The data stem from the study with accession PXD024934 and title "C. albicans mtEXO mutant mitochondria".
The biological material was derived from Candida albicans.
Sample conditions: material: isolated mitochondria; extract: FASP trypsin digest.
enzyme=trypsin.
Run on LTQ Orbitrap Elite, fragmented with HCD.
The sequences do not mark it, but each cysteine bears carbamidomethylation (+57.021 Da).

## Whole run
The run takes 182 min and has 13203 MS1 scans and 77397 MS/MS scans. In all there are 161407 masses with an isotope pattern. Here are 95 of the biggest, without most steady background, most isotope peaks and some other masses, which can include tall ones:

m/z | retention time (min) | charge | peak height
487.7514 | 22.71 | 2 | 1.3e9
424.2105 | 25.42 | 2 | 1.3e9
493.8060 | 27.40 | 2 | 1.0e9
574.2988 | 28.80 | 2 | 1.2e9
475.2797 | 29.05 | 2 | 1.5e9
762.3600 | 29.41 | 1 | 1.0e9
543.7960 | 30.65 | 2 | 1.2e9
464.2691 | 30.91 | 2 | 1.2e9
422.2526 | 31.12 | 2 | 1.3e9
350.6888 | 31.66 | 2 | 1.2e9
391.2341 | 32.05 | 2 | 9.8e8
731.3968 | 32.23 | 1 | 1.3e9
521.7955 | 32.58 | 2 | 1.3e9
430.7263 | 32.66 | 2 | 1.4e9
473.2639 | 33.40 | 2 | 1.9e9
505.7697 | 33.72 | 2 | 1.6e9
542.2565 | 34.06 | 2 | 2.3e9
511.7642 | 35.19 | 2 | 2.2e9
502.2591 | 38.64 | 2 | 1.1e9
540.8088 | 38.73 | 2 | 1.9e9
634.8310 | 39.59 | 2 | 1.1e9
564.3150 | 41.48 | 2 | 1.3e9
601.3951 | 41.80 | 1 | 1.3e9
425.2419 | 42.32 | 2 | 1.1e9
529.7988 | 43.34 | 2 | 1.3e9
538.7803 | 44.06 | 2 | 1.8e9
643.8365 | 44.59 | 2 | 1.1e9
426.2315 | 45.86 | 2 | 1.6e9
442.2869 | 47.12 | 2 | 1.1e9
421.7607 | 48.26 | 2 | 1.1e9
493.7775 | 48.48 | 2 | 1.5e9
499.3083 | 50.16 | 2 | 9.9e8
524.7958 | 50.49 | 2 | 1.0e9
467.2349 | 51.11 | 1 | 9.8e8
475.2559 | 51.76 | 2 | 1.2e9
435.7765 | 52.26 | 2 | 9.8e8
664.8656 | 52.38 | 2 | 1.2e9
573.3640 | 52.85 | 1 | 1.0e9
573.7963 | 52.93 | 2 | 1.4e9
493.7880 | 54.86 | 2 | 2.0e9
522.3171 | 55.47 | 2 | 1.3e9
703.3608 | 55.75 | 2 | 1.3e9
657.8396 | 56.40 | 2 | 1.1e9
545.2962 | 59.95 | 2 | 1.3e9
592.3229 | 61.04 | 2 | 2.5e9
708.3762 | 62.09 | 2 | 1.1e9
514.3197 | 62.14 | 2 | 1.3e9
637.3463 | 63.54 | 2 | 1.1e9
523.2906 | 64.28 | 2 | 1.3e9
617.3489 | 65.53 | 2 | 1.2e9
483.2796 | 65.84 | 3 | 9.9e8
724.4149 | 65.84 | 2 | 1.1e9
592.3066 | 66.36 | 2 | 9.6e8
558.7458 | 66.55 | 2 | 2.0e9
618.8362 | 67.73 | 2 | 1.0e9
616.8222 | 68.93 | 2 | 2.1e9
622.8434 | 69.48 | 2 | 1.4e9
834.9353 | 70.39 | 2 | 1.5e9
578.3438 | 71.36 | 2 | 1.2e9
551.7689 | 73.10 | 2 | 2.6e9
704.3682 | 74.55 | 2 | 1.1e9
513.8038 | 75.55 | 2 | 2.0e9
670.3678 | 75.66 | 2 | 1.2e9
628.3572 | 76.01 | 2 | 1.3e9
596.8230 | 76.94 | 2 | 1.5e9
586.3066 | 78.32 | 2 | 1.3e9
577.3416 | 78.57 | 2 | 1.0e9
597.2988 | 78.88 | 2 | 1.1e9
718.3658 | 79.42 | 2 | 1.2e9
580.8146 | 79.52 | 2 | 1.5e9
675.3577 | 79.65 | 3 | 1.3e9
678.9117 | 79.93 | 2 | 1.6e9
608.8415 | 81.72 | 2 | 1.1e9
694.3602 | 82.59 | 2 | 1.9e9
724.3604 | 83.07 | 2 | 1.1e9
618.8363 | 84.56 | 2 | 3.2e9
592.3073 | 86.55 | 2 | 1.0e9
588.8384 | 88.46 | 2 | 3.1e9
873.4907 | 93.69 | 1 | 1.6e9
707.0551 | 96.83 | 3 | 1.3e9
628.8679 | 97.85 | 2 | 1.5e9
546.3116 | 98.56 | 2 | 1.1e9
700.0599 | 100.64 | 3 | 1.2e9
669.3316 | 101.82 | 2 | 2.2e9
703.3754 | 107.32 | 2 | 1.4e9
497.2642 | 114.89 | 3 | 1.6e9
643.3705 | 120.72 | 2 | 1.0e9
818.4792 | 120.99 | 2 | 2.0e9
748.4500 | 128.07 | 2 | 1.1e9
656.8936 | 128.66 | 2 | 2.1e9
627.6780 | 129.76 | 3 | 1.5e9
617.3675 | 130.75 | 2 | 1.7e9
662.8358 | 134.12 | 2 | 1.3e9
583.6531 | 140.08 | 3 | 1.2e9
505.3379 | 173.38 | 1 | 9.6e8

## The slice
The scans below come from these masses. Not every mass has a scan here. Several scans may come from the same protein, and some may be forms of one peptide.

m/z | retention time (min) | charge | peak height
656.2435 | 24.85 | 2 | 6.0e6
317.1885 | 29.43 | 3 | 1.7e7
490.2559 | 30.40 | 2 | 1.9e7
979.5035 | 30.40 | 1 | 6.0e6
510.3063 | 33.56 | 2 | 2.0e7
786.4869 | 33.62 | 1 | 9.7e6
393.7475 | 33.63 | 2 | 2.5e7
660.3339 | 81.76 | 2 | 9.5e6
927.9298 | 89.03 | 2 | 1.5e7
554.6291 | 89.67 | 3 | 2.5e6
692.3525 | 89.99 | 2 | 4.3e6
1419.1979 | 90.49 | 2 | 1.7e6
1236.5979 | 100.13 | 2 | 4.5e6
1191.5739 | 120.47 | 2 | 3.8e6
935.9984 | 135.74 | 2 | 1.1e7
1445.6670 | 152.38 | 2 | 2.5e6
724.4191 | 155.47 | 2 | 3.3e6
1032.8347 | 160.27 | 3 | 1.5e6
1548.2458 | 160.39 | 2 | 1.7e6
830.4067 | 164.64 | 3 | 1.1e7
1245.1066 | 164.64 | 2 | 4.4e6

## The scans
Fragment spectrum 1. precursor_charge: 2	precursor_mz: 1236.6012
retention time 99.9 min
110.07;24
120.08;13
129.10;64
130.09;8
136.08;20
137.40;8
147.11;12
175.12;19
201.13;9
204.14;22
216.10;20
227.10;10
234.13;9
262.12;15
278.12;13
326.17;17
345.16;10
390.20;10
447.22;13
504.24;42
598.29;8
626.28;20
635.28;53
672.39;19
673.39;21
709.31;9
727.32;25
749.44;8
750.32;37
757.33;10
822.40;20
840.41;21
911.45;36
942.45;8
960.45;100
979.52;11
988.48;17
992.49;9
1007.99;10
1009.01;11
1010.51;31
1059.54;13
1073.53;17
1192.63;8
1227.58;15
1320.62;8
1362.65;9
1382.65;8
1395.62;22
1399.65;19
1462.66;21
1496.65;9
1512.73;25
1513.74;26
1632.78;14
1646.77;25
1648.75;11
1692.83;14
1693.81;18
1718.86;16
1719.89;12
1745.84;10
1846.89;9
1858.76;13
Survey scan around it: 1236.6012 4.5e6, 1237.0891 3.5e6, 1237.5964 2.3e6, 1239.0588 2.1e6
Leading candidate: SQLCHTLAVTCQLPIDMGGGEGK
ID confidence: 0.90
Protein: DNA repair protein RAD51 homolog (RAD51, Q59UY8)
Identified fragments:
- H immonium, 110.07
- y1-H2O, 129.10
- y1-NH3, 130.09
- y1, 147.11
- int(VT), 201.13
- y2, 204.14
- b2, 216.10
- int(PID), 326.17
- y4, 390.20
- y5, 447.22
- y6, 504.24
- b5, 626.28
- y7, 635.28
- b6-H2O, 709.31
- b6, 727.32
- y8, 750.32
- b7-H2O, 822.40
- b7, 840.41
- b8, 911.45
- y10-H2O, 942.45
- y10, 960.45
- y19^2, 992.49
- b9, 1010.51
- y11, 1073.53
- p-H2O^2, 1227.58
- b12-NH3, 1382.65
- b12, 1399.65
- y14, 1462.66
- b13, 1512.73
- b13+i, 1513.74
- y16, 1632.78
- y17, 1745.84
- y18, 1846.89

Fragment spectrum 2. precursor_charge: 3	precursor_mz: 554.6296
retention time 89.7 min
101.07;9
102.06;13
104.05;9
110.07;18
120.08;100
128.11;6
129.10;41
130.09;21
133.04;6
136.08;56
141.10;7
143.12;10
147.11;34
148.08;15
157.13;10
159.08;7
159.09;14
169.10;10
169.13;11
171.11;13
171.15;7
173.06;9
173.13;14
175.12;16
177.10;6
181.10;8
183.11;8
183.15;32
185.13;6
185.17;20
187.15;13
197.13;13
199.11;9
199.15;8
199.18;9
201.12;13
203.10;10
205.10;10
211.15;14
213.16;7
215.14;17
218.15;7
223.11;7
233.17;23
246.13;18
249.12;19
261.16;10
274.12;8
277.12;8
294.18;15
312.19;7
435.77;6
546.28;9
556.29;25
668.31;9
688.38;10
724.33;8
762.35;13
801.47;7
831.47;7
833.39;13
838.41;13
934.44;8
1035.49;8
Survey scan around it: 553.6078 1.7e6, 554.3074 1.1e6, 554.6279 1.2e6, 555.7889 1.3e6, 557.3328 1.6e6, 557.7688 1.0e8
Leading candidate: LVPLGFTTASEFHSR
ID confidence: 0.99
Protein: DNA repair protein RAD51 homolog (RAD51, Q59UY8)
Identified fragments:
- E immonium, 102.06
- H immonium, 110.07
- F immonium, 120.08
- y1, 175.12
- a2, 185.17
- b2, 213.16
- y4, 546.28
- y12-NH3^2, 668.31
- y6, 762.35
- y7, 833.39
- y8, 934.44
- y9, 1035.49

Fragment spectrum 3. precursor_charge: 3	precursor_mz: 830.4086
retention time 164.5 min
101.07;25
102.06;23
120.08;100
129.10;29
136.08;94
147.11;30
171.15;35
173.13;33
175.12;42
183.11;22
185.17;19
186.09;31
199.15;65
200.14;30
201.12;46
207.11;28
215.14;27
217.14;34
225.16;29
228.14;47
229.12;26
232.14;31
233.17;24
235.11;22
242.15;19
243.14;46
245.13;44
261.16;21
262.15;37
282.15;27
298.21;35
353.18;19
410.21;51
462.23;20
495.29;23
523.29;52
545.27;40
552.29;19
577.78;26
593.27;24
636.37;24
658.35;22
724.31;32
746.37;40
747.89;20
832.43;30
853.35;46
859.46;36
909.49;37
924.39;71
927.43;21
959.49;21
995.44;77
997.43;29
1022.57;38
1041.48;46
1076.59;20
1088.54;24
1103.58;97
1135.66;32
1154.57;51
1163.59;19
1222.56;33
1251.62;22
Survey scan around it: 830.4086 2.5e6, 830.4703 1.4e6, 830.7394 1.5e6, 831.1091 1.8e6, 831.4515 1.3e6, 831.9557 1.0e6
Leading candidate: AYNAEHQLNLLNIAAEMMAESR
ID confidence: 0.99
Protein: DNA repair protein RAD51 homolog (RAD51, Q59UY8)
Identified fragments:
- Q immonium, 101.07
- E immonium, 102.06
- Y immonium, 136.08
- y1, 175.12
- a2, 207.11
- b2, 235.11
- y2, 262.15
- y4, 462.23
- b10^2, 577.78
- y5, 593.27
- y6, 724.31
- b13^2, 747.89
- y7, 853.35
- y8, 924.39
- b8, 927.43
- y9, 995.44
- b9, 1041.48
- b10, 1154.57
- y11, 1222.56

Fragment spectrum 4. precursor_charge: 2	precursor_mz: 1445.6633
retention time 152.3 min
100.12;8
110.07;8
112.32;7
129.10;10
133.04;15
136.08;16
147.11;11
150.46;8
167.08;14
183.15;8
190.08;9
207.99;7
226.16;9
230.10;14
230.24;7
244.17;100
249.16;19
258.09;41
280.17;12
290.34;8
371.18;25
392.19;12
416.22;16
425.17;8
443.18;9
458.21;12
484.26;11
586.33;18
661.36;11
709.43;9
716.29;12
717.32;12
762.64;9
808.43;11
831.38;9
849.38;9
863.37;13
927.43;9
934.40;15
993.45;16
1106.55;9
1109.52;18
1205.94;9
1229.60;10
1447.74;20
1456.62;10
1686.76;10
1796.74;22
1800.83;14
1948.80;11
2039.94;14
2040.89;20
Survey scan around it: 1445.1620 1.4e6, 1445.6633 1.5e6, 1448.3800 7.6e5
Leading candidate: IYDSPCLPESECIFAIYEDGIGDPK as its M+2 isotope
ID confidence: 0.90
Protein: DNA repair protein RAD51 homolog (RAD51, Q59UY8)
Identified fragments:
- y1-H2O, 129.10
- C(cam) immonium, 133.04
- Y immonium, 136.08
- y1, 147.11
- y2-H2O, 226.16
- y2, 244.17
- a2, 249.16
- int(PCL), 371.18
- b3, 392.19
- y4, 416.22
- int(PESE), 443.18
- int(SPCL), 458.21
- y6, 586.33
- int(PESECI), 716.29
- b7-H2O, 831.38
- b7, 849.38
- y9, 993.45
- y10, 1106.55
- y18, 2039.94
- b17-H2O, 2040.89

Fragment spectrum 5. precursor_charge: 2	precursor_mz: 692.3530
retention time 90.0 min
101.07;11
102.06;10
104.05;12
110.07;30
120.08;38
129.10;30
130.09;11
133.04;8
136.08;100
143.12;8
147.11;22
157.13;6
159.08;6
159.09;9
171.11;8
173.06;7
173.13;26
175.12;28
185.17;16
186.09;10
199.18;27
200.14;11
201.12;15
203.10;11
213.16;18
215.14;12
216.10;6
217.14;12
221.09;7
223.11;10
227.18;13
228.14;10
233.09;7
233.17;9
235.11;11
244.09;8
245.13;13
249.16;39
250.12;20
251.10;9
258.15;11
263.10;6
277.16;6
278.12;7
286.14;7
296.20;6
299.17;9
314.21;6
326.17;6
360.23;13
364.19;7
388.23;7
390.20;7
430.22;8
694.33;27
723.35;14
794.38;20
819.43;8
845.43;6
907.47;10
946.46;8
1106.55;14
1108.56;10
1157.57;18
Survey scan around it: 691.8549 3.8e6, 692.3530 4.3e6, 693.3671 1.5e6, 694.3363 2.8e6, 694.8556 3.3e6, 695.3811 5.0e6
Leading candidate: unidentified
Some peaks fit a peptide that may have been co-isolated: LISYLAGYDNVR [z=2] - y1 175.12, b2 227.18, b3 314.21, y3 388.23, y6 723.35, y7 794.38, y8 907.47, y10 1157.57

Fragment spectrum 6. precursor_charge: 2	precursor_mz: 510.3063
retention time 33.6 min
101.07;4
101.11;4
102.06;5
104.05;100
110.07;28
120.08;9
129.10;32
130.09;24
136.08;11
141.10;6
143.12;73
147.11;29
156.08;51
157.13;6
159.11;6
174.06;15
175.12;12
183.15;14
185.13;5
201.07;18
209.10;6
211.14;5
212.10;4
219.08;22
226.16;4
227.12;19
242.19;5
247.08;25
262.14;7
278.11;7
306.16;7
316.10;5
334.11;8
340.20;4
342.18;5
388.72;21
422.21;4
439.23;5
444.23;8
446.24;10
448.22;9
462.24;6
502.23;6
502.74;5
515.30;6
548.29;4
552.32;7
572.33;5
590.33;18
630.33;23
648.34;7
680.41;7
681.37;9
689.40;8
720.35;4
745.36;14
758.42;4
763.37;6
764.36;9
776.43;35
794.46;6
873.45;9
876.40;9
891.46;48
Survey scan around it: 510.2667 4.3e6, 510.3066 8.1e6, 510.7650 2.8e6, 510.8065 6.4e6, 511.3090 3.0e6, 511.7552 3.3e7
Leading candidate: KPIGGNIIAH
ID confidence: 0.80
Protein: DNA repair protein RAD51 homolog (RAD51, Q59UY8), if the peptide is right
Identified fragments:
- a1, 101.11
- H immonium, 110.07
- y1, 156.08
- y2-H2O, 209.10
- b2, 226.16
- y2, 227.12
- y3, 340.20
- b7, 680.41
- y7, 681.37
- y8, 794.46

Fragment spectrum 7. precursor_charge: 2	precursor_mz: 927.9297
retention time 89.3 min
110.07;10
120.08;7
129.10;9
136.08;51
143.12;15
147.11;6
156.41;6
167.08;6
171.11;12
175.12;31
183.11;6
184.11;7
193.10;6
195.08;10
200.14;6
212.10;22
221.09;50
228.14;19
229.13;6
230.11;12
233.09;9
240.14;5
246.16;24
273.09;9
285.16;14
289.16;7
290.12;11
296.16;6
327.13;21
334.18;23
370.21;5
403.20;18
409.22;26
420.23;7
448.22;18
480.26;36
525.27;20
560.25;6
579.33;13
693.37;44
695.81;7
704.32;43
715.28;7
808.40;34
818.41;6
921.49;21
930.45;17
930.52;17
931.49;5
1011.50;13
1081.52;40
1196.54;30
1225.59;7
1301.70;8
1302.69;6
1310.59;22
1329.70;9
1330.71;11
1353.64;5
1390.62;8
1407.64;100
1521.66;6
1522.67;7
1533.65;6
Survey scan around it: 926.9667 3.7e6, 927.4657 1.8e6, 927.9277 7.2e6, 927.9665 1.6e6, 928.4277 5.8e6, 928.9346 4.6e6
Leading candidate: YGLNPNDCLDNVAYAR
ID confidence: 0.99
Protein: DNA repair protein RAD51 homolog (RAD51, Q59UY8)
Identified fragments:
- Y immonium, 136.08
- int(GL-CO), 143.12
- int(GL), 171.11
- y1, 175.12
- int(NP-CO), 184.11
- a2, 193.10
- int(LN-CO), 200.14
- int(NP), 212.10
- b2, 221.09
- int(LN), 228.14
- y2-NH3, 229.13
- y2, 246.16
- int(GLN), 285.16
- int(PND), 327.13
- b3, 334.18
- y3, 409.22
- a4, 420.23
- b4, 448.22
- y4, 480.26
- y5, 579.33
- y6, 693.37
- y12-NH3^2, 695.81
- y12^2, 704.32
- int(PNDCLD), 715.28
- y7, 808.40
- y8, 921.49
- y9, 1081.52
- y10, 1196.54
- y11, 1310.59
- y12-NH3, 1390.62
- y12, 1407.64

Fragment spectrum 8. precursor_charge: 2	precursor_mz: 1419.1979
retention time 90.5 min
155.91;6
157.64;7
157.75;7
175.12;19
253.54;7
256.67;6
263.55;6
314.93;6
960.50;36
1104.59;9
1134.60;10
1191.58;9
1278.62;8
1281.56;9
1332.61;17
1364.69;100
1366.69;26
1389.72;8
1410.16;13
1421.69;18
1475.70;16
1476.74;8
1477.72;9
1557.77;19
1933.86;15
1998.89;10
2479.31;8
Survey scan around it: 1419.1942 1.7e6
Leading candidate: no peptide assigned

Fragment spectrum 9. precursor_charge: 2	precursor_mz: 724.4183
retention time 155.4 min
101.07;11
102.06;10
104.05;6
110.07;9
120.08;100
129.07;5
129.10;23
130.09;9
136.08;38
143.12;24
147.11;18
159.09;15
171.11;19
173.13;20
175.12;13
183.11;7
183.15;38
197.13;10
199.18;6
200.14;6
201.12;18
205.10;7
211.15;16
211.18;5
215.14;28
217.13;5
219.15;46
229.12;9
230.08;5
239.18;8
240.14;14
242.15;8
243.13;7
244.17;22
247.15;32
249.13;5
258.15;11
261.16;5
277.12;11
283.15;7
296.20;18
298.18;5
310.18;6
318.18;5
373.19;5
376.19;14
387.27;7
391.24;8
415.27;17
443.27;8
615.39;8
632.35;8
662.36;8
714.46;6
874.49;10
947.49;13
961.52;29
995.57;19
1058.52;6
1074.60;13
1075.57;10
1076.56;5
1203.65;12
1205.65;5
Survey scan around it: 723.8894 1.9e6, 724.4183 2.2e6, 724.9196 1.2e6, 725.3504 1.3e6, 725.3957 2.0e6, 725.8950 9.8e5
Leading candidate: EIPISLMQLIYK
ID confidence: 0.90
Protein: Fe-S cluster assembly protein DRE2 (DRE2, Q5A218)
Identified fragments:
- Q immonium, 101.07
- a1, 102.06
- M immonium, 104.05
- y1-H2O, 129.10
- y1-NH3, 130.09
- Y immonium, 136.08
- y1, 147.11
- a2, 215.14
- b2, 243.13
- y2, 310.18
- y8, 995.57
Apparently also in the isolation window: VFEISCVLDVIR [z=2] - y1 175.12, b2 247.15, b3 376.19, y3 387.27, y5 615.39, y8 961.52, y9 1074.60

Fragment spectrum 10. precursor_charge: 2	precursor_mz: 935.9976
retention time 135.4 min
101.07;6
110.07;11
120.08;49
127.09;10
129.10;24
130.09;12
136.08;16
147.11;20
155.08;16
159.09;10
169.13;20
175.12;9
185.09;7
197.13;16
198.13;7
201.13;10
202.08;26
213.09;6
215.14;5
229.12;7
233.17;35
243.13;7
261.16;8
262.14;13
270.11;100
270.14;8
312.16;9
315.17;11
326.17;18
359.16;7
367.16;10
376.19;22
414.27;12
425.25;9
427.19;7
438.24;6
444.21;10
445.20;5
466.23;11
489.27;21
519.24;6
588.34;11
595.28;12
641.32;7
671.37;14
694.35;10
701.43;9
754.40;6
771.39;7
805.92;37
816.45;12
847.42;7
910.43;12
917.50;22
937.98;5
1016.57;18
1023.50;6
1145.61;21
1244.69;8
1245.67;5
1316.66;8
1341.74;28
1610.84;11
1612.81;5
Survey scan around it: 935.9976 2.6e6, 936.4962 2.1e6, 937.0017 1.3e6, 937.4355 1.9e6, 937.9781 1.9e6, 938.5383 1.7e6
Leading candidate: unassigned

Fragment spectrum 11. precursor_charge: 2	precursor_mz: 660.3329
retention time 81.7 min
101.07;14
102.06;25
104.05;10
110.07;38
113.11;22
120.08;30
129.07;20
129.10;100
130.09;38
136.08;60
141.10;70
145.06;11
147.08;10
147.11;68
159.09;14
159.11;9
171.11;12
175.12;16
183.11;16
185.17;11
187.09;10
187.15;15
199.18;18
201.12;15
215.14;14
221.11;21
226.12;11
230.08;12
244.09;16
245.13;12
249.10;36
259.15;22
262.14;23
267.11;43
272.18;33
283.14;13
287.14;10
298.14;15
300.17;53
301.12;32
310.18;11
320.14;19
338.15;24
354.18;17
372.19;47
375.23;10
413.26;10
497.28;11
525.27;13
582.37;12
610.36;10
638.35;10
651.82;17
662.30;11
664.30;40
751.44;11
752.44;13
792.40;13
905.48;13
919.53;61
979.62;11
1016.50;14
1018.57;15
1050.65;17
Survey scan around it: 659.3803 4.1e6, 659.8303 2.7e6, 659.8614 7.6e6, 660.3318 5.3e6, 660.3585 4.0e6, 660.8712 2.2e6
Leading candidate: SGEEYIIFSGSK as its M+3 isotope
ID confidence: 0.65
Protein: Probable circularly permuted 1,3-beta-glucanase TOS1 (TOS1, A0A1D8PJA8), if the peptide is right
Identified fragments:
- E immonium, 102.06
- F immonium, 120.08
- y1-H2O, 129.10
- y1-NH3, 130.09
- Y immonium, 136.08
- b2, 145.06
- y1, 147.11
- y5, 525.27
- y7, 751.44
- y7+i, 752.44

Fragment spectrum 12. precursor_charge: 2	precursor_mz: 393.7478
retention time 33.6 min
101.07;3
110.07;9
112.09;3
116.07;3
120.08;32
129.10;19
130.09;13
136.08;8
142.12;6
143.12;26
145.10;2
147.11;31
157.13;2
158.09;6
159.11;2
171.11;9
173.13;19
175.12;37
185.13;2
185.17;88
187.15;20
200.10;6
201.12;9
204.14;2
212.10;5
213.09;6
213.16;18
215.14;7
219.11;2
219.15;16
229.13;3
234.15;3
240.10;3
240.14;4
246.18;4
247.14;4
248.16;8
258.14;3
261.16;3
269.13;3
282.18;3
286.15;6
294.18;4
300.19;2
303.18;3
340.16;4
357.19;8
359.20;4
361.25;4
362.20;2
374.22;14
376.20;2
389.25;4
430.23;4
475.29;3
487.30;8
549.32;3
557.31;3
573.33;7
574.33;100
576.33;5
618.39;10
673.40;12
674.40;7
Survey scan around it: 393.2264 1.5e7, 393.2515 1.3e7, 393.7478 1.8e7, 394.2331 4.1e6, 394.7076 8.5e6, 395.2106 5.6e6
Leading candidate: LVSIAQR
ID confidence: 0.99
Protein: DNA repair protein RAD51 homolog (RAD51, Q59UY8)
Identified fragments:
- Q immonium, 101.07
- R-NH3 immonium, 112.09
- y1-NH3, 158.09
- int(SI-CO), 173.13
- y1, 175.12
- a2, 185.17
- int(AQ), 200.10
- int(SI), 201.12
- b2, 213.16
- b3-H2O, 282.18
- y2-NH3, 286.15
- b3, 300.19
- y2, 303.18
- y3-NH3, 357.19
- y3, 374.22
- y4, 487.30
- y5-NH3, 557.31
- y5, 574.33
- y6, 673.40

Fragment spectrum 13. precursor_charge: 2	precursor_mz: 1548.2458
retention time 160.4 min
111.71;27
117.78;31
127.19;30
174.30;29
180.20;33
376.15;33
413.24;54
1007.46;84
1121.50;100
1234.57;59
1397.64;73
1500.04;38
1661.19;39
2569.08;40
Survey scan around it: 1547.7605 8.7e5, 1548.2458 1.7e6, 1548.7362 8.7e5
Leading candidate: GIIELPYDYYDEIIYINPNNESQYR as its M+1 isotope
ID confidence: 0.60
Protein: Fe-S cluster assembly protein DRE2 (DRE2, Q5A218), if the peptide is right
Identified fragments:
- int(PYD), 376.15
- b4, 413.24
- y8, 1007.46
- y9, 1121.50
- y10, 1234.57
- y11, 1397.64

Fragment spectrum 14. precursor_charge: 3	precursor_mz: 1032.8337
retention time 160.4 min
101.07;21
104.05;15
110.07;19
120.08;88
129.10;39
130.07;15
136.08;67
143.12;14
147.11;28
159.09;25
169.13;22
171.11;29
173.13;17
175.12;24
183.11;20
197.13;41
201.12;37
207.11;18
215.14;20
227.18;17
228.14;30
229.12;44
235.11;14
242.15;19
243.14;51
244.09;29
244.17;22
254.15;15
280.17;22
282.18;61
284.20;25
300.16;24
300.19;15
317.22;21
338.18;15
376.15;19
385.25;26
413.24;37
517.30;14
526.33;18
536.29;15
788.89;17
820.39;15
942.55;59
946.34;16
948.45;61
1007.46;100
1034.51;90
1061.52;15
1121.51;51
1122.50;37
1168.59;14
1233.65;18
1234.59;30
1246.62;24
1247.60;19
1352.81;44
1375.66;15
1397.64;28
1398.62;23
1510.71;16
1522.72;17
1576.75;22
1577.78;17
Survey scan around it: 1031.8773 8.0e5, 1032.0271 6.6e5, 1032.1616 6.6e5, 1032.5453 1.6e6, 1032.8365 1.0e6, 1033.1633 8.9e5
Leading candidate: GIIELPYDYYDEIIYINPNNESQYR as its M+2 isotope
ID confidence: 0.90
Protein: Fe-S cluster assembly protein DRE2 (DRE2, Q5A218)
Identified fragments:
- Q immonium, 101.07
- Y immonium, 136.08
- a2, 143.12
- b2, 171.11
- y1, 175.12
- b3, 284.20
- y2, 338.18
- int(PYD), 376.15
- a4, 385.25
- b4, 413.24
- b5, 526.33
- y8, 1007.46
- y9, 1121.51
- y10, 1234.59
- y11, 1397.64
- y12, 1510.71

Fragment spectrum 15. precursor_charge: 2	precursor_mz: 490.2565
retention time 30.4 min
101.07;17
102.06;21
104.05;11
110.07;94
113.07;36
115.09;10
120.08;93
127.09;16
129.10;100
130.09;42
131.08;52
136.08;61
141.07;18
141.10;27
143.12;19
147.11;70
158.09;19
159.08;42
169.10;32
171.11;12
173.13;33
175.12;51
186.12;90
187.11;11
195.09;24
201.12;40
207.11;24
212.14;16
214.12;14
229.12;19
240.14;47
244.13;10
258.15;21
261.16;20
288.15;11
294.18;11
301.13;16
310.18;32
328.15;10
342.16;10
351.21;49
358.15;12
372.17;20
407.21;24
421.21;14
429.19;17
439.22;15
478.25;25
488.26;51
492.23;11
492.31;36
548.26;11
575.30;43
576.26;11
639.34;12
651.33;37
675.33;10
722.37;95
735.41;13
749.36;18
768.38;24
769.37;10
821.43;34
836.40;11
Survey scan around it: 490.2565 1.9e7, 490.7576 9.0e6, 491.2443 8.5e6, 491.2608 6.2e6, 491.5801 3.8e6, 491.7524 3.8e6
Leading candidate: GTVAYHGFK
ID confidence: 0.99
Protein: Probable circularly permuted 1,3-beta-glucanase TOS1 (TOS1, A0A1D8PJA8)
Identified fragments:
- H immonium, 110.07
- F immonium, 120.08
- y1-H2O, 129.10
- y1-NH3, 130.09
- a2, 131.08
- Y immonium, 136.08
- b2-H2O, 141.07
- int(VA-CO), 143.12
- y1, 147.11
- b2, 159.08
- int(VA), 171.11
- int(TV-CO), 173.13
- int(HG), 195.09
- int(TV), 201.12
- b3-H2O, 240.14
- b3, 258.15
- y2, 294.18
- int(YH), 301.13
- int(HGF), 342.16
- y3, 351.21
- int(YHG), 358.15
- int(AYH), 372.17
- int(AYHG), 429.19
- y4, 488.26
- y5, 651.33
- y6, 722.37
- y7, 821.43

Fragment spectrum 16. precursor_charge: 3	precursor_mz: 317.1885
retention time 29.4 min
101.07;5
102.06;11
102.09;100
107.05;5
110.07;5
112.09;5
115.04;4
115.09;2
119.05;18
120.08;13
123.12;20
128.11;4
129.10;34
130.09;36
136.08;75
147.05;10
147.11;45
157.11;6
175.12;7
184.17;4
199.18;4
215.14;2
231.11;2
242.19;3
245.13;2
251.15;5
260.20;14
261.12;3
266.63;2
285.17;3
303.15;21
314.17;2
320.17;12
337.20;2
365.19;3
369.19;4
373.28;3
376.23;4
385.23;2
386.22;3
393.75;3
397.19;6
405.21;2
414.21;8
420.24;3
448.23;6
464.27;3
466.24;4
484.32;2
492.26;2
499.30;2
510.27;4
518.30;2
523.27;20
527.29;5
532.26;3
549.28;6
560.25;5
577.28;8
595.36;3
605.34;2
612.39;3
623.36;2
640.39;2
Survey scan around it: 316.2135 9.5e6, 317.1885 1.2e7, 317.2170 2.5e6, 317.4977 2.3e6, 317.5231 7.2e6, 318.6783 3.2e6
Leading candidate: RYQELLK
ID confidence: 0.99
Protein: Uncharacterized protein (CAALFM_C503630CA, A0A1D8PNR0)
Identified fragments:
- Q immonium, 101.07
- E immonium, 102.06
- R-NH3 immonium, 112.09
- y1-H2O, 129.10
- y1-NH3, 130.09
- Y immonium, 136.08
- y1, 147.11
- y2-H2O, 242.19
- y2, 260.20
- b2-NH3, 303.15
- b2, 320.17
- y3, 373.28
- a3, 420.24
- b3, 448.23
- y4-H2O, 484.32
- a4, 549.28
- b4-NH3, 560.25
- b4, 577.28

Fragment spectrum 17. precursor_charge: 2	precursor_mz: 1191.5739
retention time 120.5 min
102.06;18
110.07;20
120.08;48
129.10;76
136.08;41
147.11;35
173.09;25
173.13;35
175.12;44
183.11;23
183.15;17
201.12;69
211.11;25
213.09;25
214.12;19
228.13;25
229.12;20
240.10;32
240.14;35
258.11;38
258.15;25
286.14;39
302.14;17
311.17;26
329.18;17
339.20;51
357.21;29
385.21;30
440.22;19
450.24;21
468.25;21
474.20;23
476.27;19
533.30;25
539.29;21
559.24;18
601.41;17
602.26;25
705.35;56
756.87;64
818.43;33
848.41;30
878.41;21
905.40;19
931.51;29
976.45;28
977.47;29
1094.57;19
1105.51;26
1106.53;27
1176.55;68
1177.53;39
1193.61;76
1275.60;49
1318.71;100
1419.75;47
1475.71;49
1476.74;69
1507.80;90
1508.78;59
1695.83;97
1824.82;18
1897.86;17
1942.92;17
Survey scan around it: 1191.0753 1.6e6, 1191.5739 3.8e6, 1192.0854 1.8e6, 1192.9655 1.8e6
Leading candidate: no confident match
Some peaks fit a peptide that may have been co-isolated: EQFSGENISIVAEGANEEDLTK [z=2] - y1 147.11, b2 258.11, y4 476.27, b8 905.40, y9 976.45, y10 1105.51, y11 1176.55, y12 1275.60

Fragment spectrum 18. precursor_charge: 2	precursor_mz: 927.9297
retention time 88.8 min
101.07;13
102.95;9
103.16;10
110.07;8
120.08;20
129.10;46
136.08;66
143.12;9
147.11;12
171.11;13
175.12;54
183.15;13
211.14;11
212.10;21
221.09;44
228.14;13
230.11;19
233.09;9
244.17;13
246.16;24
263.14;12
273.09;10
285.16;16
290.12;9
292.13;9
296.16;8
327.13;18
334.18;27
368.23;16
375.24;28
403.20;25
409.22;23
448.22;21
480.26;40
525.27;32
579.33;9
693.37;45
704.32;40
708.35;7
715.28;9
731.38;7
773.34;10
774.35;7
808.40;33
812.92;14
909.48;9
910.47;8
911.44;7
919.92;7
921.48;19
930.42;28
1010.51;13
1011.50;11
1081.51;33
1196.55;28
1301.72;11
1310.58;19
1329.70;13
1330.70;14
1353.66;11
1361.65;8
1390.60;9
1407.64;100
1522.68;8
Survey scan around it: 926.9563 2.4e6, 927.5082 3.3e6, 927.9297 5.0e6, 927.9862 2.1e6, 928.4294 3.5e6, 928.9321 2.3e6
The same precursor as scan 7. Shared peaks include scan 7's y6, y7, y8, y9, y10, y11, y12 and y12^2.
Leading candidate: YGLNPNDCLDNVAYAR
ID confidence: 0.99
Protein: DNA repair protein RAD51 homolog (RAD51, Q59UY8)
Identified fragments:
- Y immonium, 136.08
- int(GL-CO), 143.12
- int(GL), 171.11
- y1, 175.12
- int(NP), 212.10
- b2, 221.09
- int(LN), 228.14
- y2, 246.16
- int(GLN), 285.16
- int(PND), 327.13
- b3, 334.18
- y3, 409.22
- b4, 448.22
- y4, 480.26
- y5, 579.33
- y6, 693.37
- y12^2, 704.32
- int(PNDCLD), 715.28
- y7, 808.40
- y8, 921.48
- y9, 1081.51
- y10, 1196.55
- y11, 1310.58
- y12-NH3, 1390.60
- y12, 1407.64

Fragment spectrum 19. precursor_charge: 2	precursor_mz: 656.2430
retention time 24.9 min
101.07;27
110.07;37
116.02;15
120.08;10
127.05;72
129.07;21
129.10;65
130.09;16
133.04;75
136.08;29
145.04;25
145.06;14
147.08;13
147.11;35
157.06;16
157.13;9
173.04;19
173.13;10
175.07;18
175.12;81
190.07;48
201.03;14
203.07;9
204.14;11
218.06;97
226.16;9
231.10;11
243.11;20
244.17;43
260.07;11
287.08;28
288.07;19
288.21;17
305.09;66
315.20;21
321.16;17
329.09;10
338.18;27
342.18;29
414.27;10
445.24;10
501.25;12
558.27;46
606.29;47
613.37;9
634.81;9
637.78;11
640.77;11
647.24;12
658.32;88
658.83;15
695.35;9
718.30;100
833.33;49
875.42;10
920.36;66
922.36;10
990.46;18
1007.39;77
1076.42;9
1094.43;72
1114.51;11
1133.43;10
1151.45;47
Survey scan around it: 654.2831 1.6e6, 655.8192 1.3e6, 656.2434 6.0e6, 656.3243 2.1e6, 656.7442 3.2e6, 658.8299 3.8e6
Leading candidate: CGSSSDCGYYR
ID confidence: 0.99
Protein: Probable circularly permuted 1,3-beta-glucanase TOS1 (TOS1, A0A1D8PJA8)
Identified fragments:
- int(GS-H2O), 127.05
- a1, 133.04
- Y immonium, 136.08
- int(GS), 145.06
- int(SS-CO), 147.08
- int(SS-H2O), 157.06
- int(SS), 175.07
- y1, 175.12
- a2, 190.07
- int(SD), 203.07
- b2, 218.06
- b3-H2O, 287.08
- b3, 305.09
- y2-NH3, 321.16
- y2, 338.18
- y3, 501.25
- y4, 558.27
- p-H2O^2, 647.24
- y5, 718.30
- y6, 833.33
- y7, 920.36
- y8, 1007.39
- y9-H2O, 1076.42
- y9, 1094.43
- y10-H2O, 1133.43
- y10, 1151.45

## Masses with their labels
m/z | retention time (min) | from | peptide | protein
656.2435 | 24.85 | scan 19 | CGSSSDCGYYR | TOS1
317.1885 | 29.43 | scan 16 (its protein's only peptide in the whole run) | RYQELLK | Uncharacterized protein (A0A1D8PNR0) (rests on one peptide)
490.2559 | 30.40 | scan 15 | GTVAYHGFK | TOS1
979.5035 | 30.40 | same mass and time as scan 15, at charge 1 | GTVAYHGFK | TOS1
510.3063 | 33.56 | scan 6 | KPIGGNIIAH (uncertain) | RAD51, if the peptide is right
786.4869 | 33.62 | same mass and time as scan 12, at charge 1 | LVSIAQR | RAD51
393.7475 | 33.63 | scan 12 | LVSIAQR | RAD51
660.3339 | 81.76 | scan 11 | SGEEYIIFSGSK as its M+3 isotope (uncertain) | TOS1, if the peptide is right
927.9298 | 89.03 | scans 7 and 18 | YGLNPNDCLDNVAYAR | RAD51
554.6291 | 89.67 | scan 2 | LVPLGFTTASEFHSR | RAD51
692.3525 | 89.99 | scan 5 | unknown | -
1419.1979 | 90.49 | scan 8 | unknown | -
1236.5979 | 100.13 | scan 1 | SQLCHTLAVTCQLPIDMGGGEGK | RAD51
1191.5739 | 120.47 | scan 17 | unknown | -
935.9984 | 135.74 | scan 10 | unknown | -
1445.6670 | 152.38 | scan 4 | IYDSPCLPESECIFAIYEDGIGDPK as its M+2 isotope | RAD51
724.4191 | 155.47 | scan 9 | EIPISLMQLIYK | DRE2
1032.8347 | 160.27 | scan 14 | GIIELPYDYYDEIIYINPNNESQYR as its M+2 isotope | DRE2
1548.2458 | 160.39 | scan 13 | GIIELPYDYYDEIIYINPNNESQYR as its M+1 isotope (uncertain) | DRE2, if the peptide is right
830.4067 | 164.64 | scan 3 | AYNAEHQLNLLNIAAEMMAESR | RAD51
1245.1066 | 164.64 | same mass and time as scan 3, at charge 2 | AYNAEHQLNLLNIAAEMMAESR | RAD51

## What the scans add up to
- Scans 1, 2, 3, 4, 7, 12 and 18: 6 peptides of DNA repair protein RAD51 homolog (RAD51, Q59UY8). These scans cover residues 98-112, 151-173, 188-232 and 332-356 of its 361 residues. Scan 6 may belong here too.
- Scans 9 and 14: 2 peptides of Fe-S cluster assembly protein DRE2 (DRE2, Q5A218). These scans cover residues 66-102 of its 409 residues. Scan 13 may belong here too.
- Scans 15 and 19: 2 peptides of Probable circularly permuted 1,3-beta-glucanase TOS1 (TOS1, A0A1D8PJA8). These scans cover residues 299-309 and 311-319 of its 467 residues. Scan 11 may belong here too.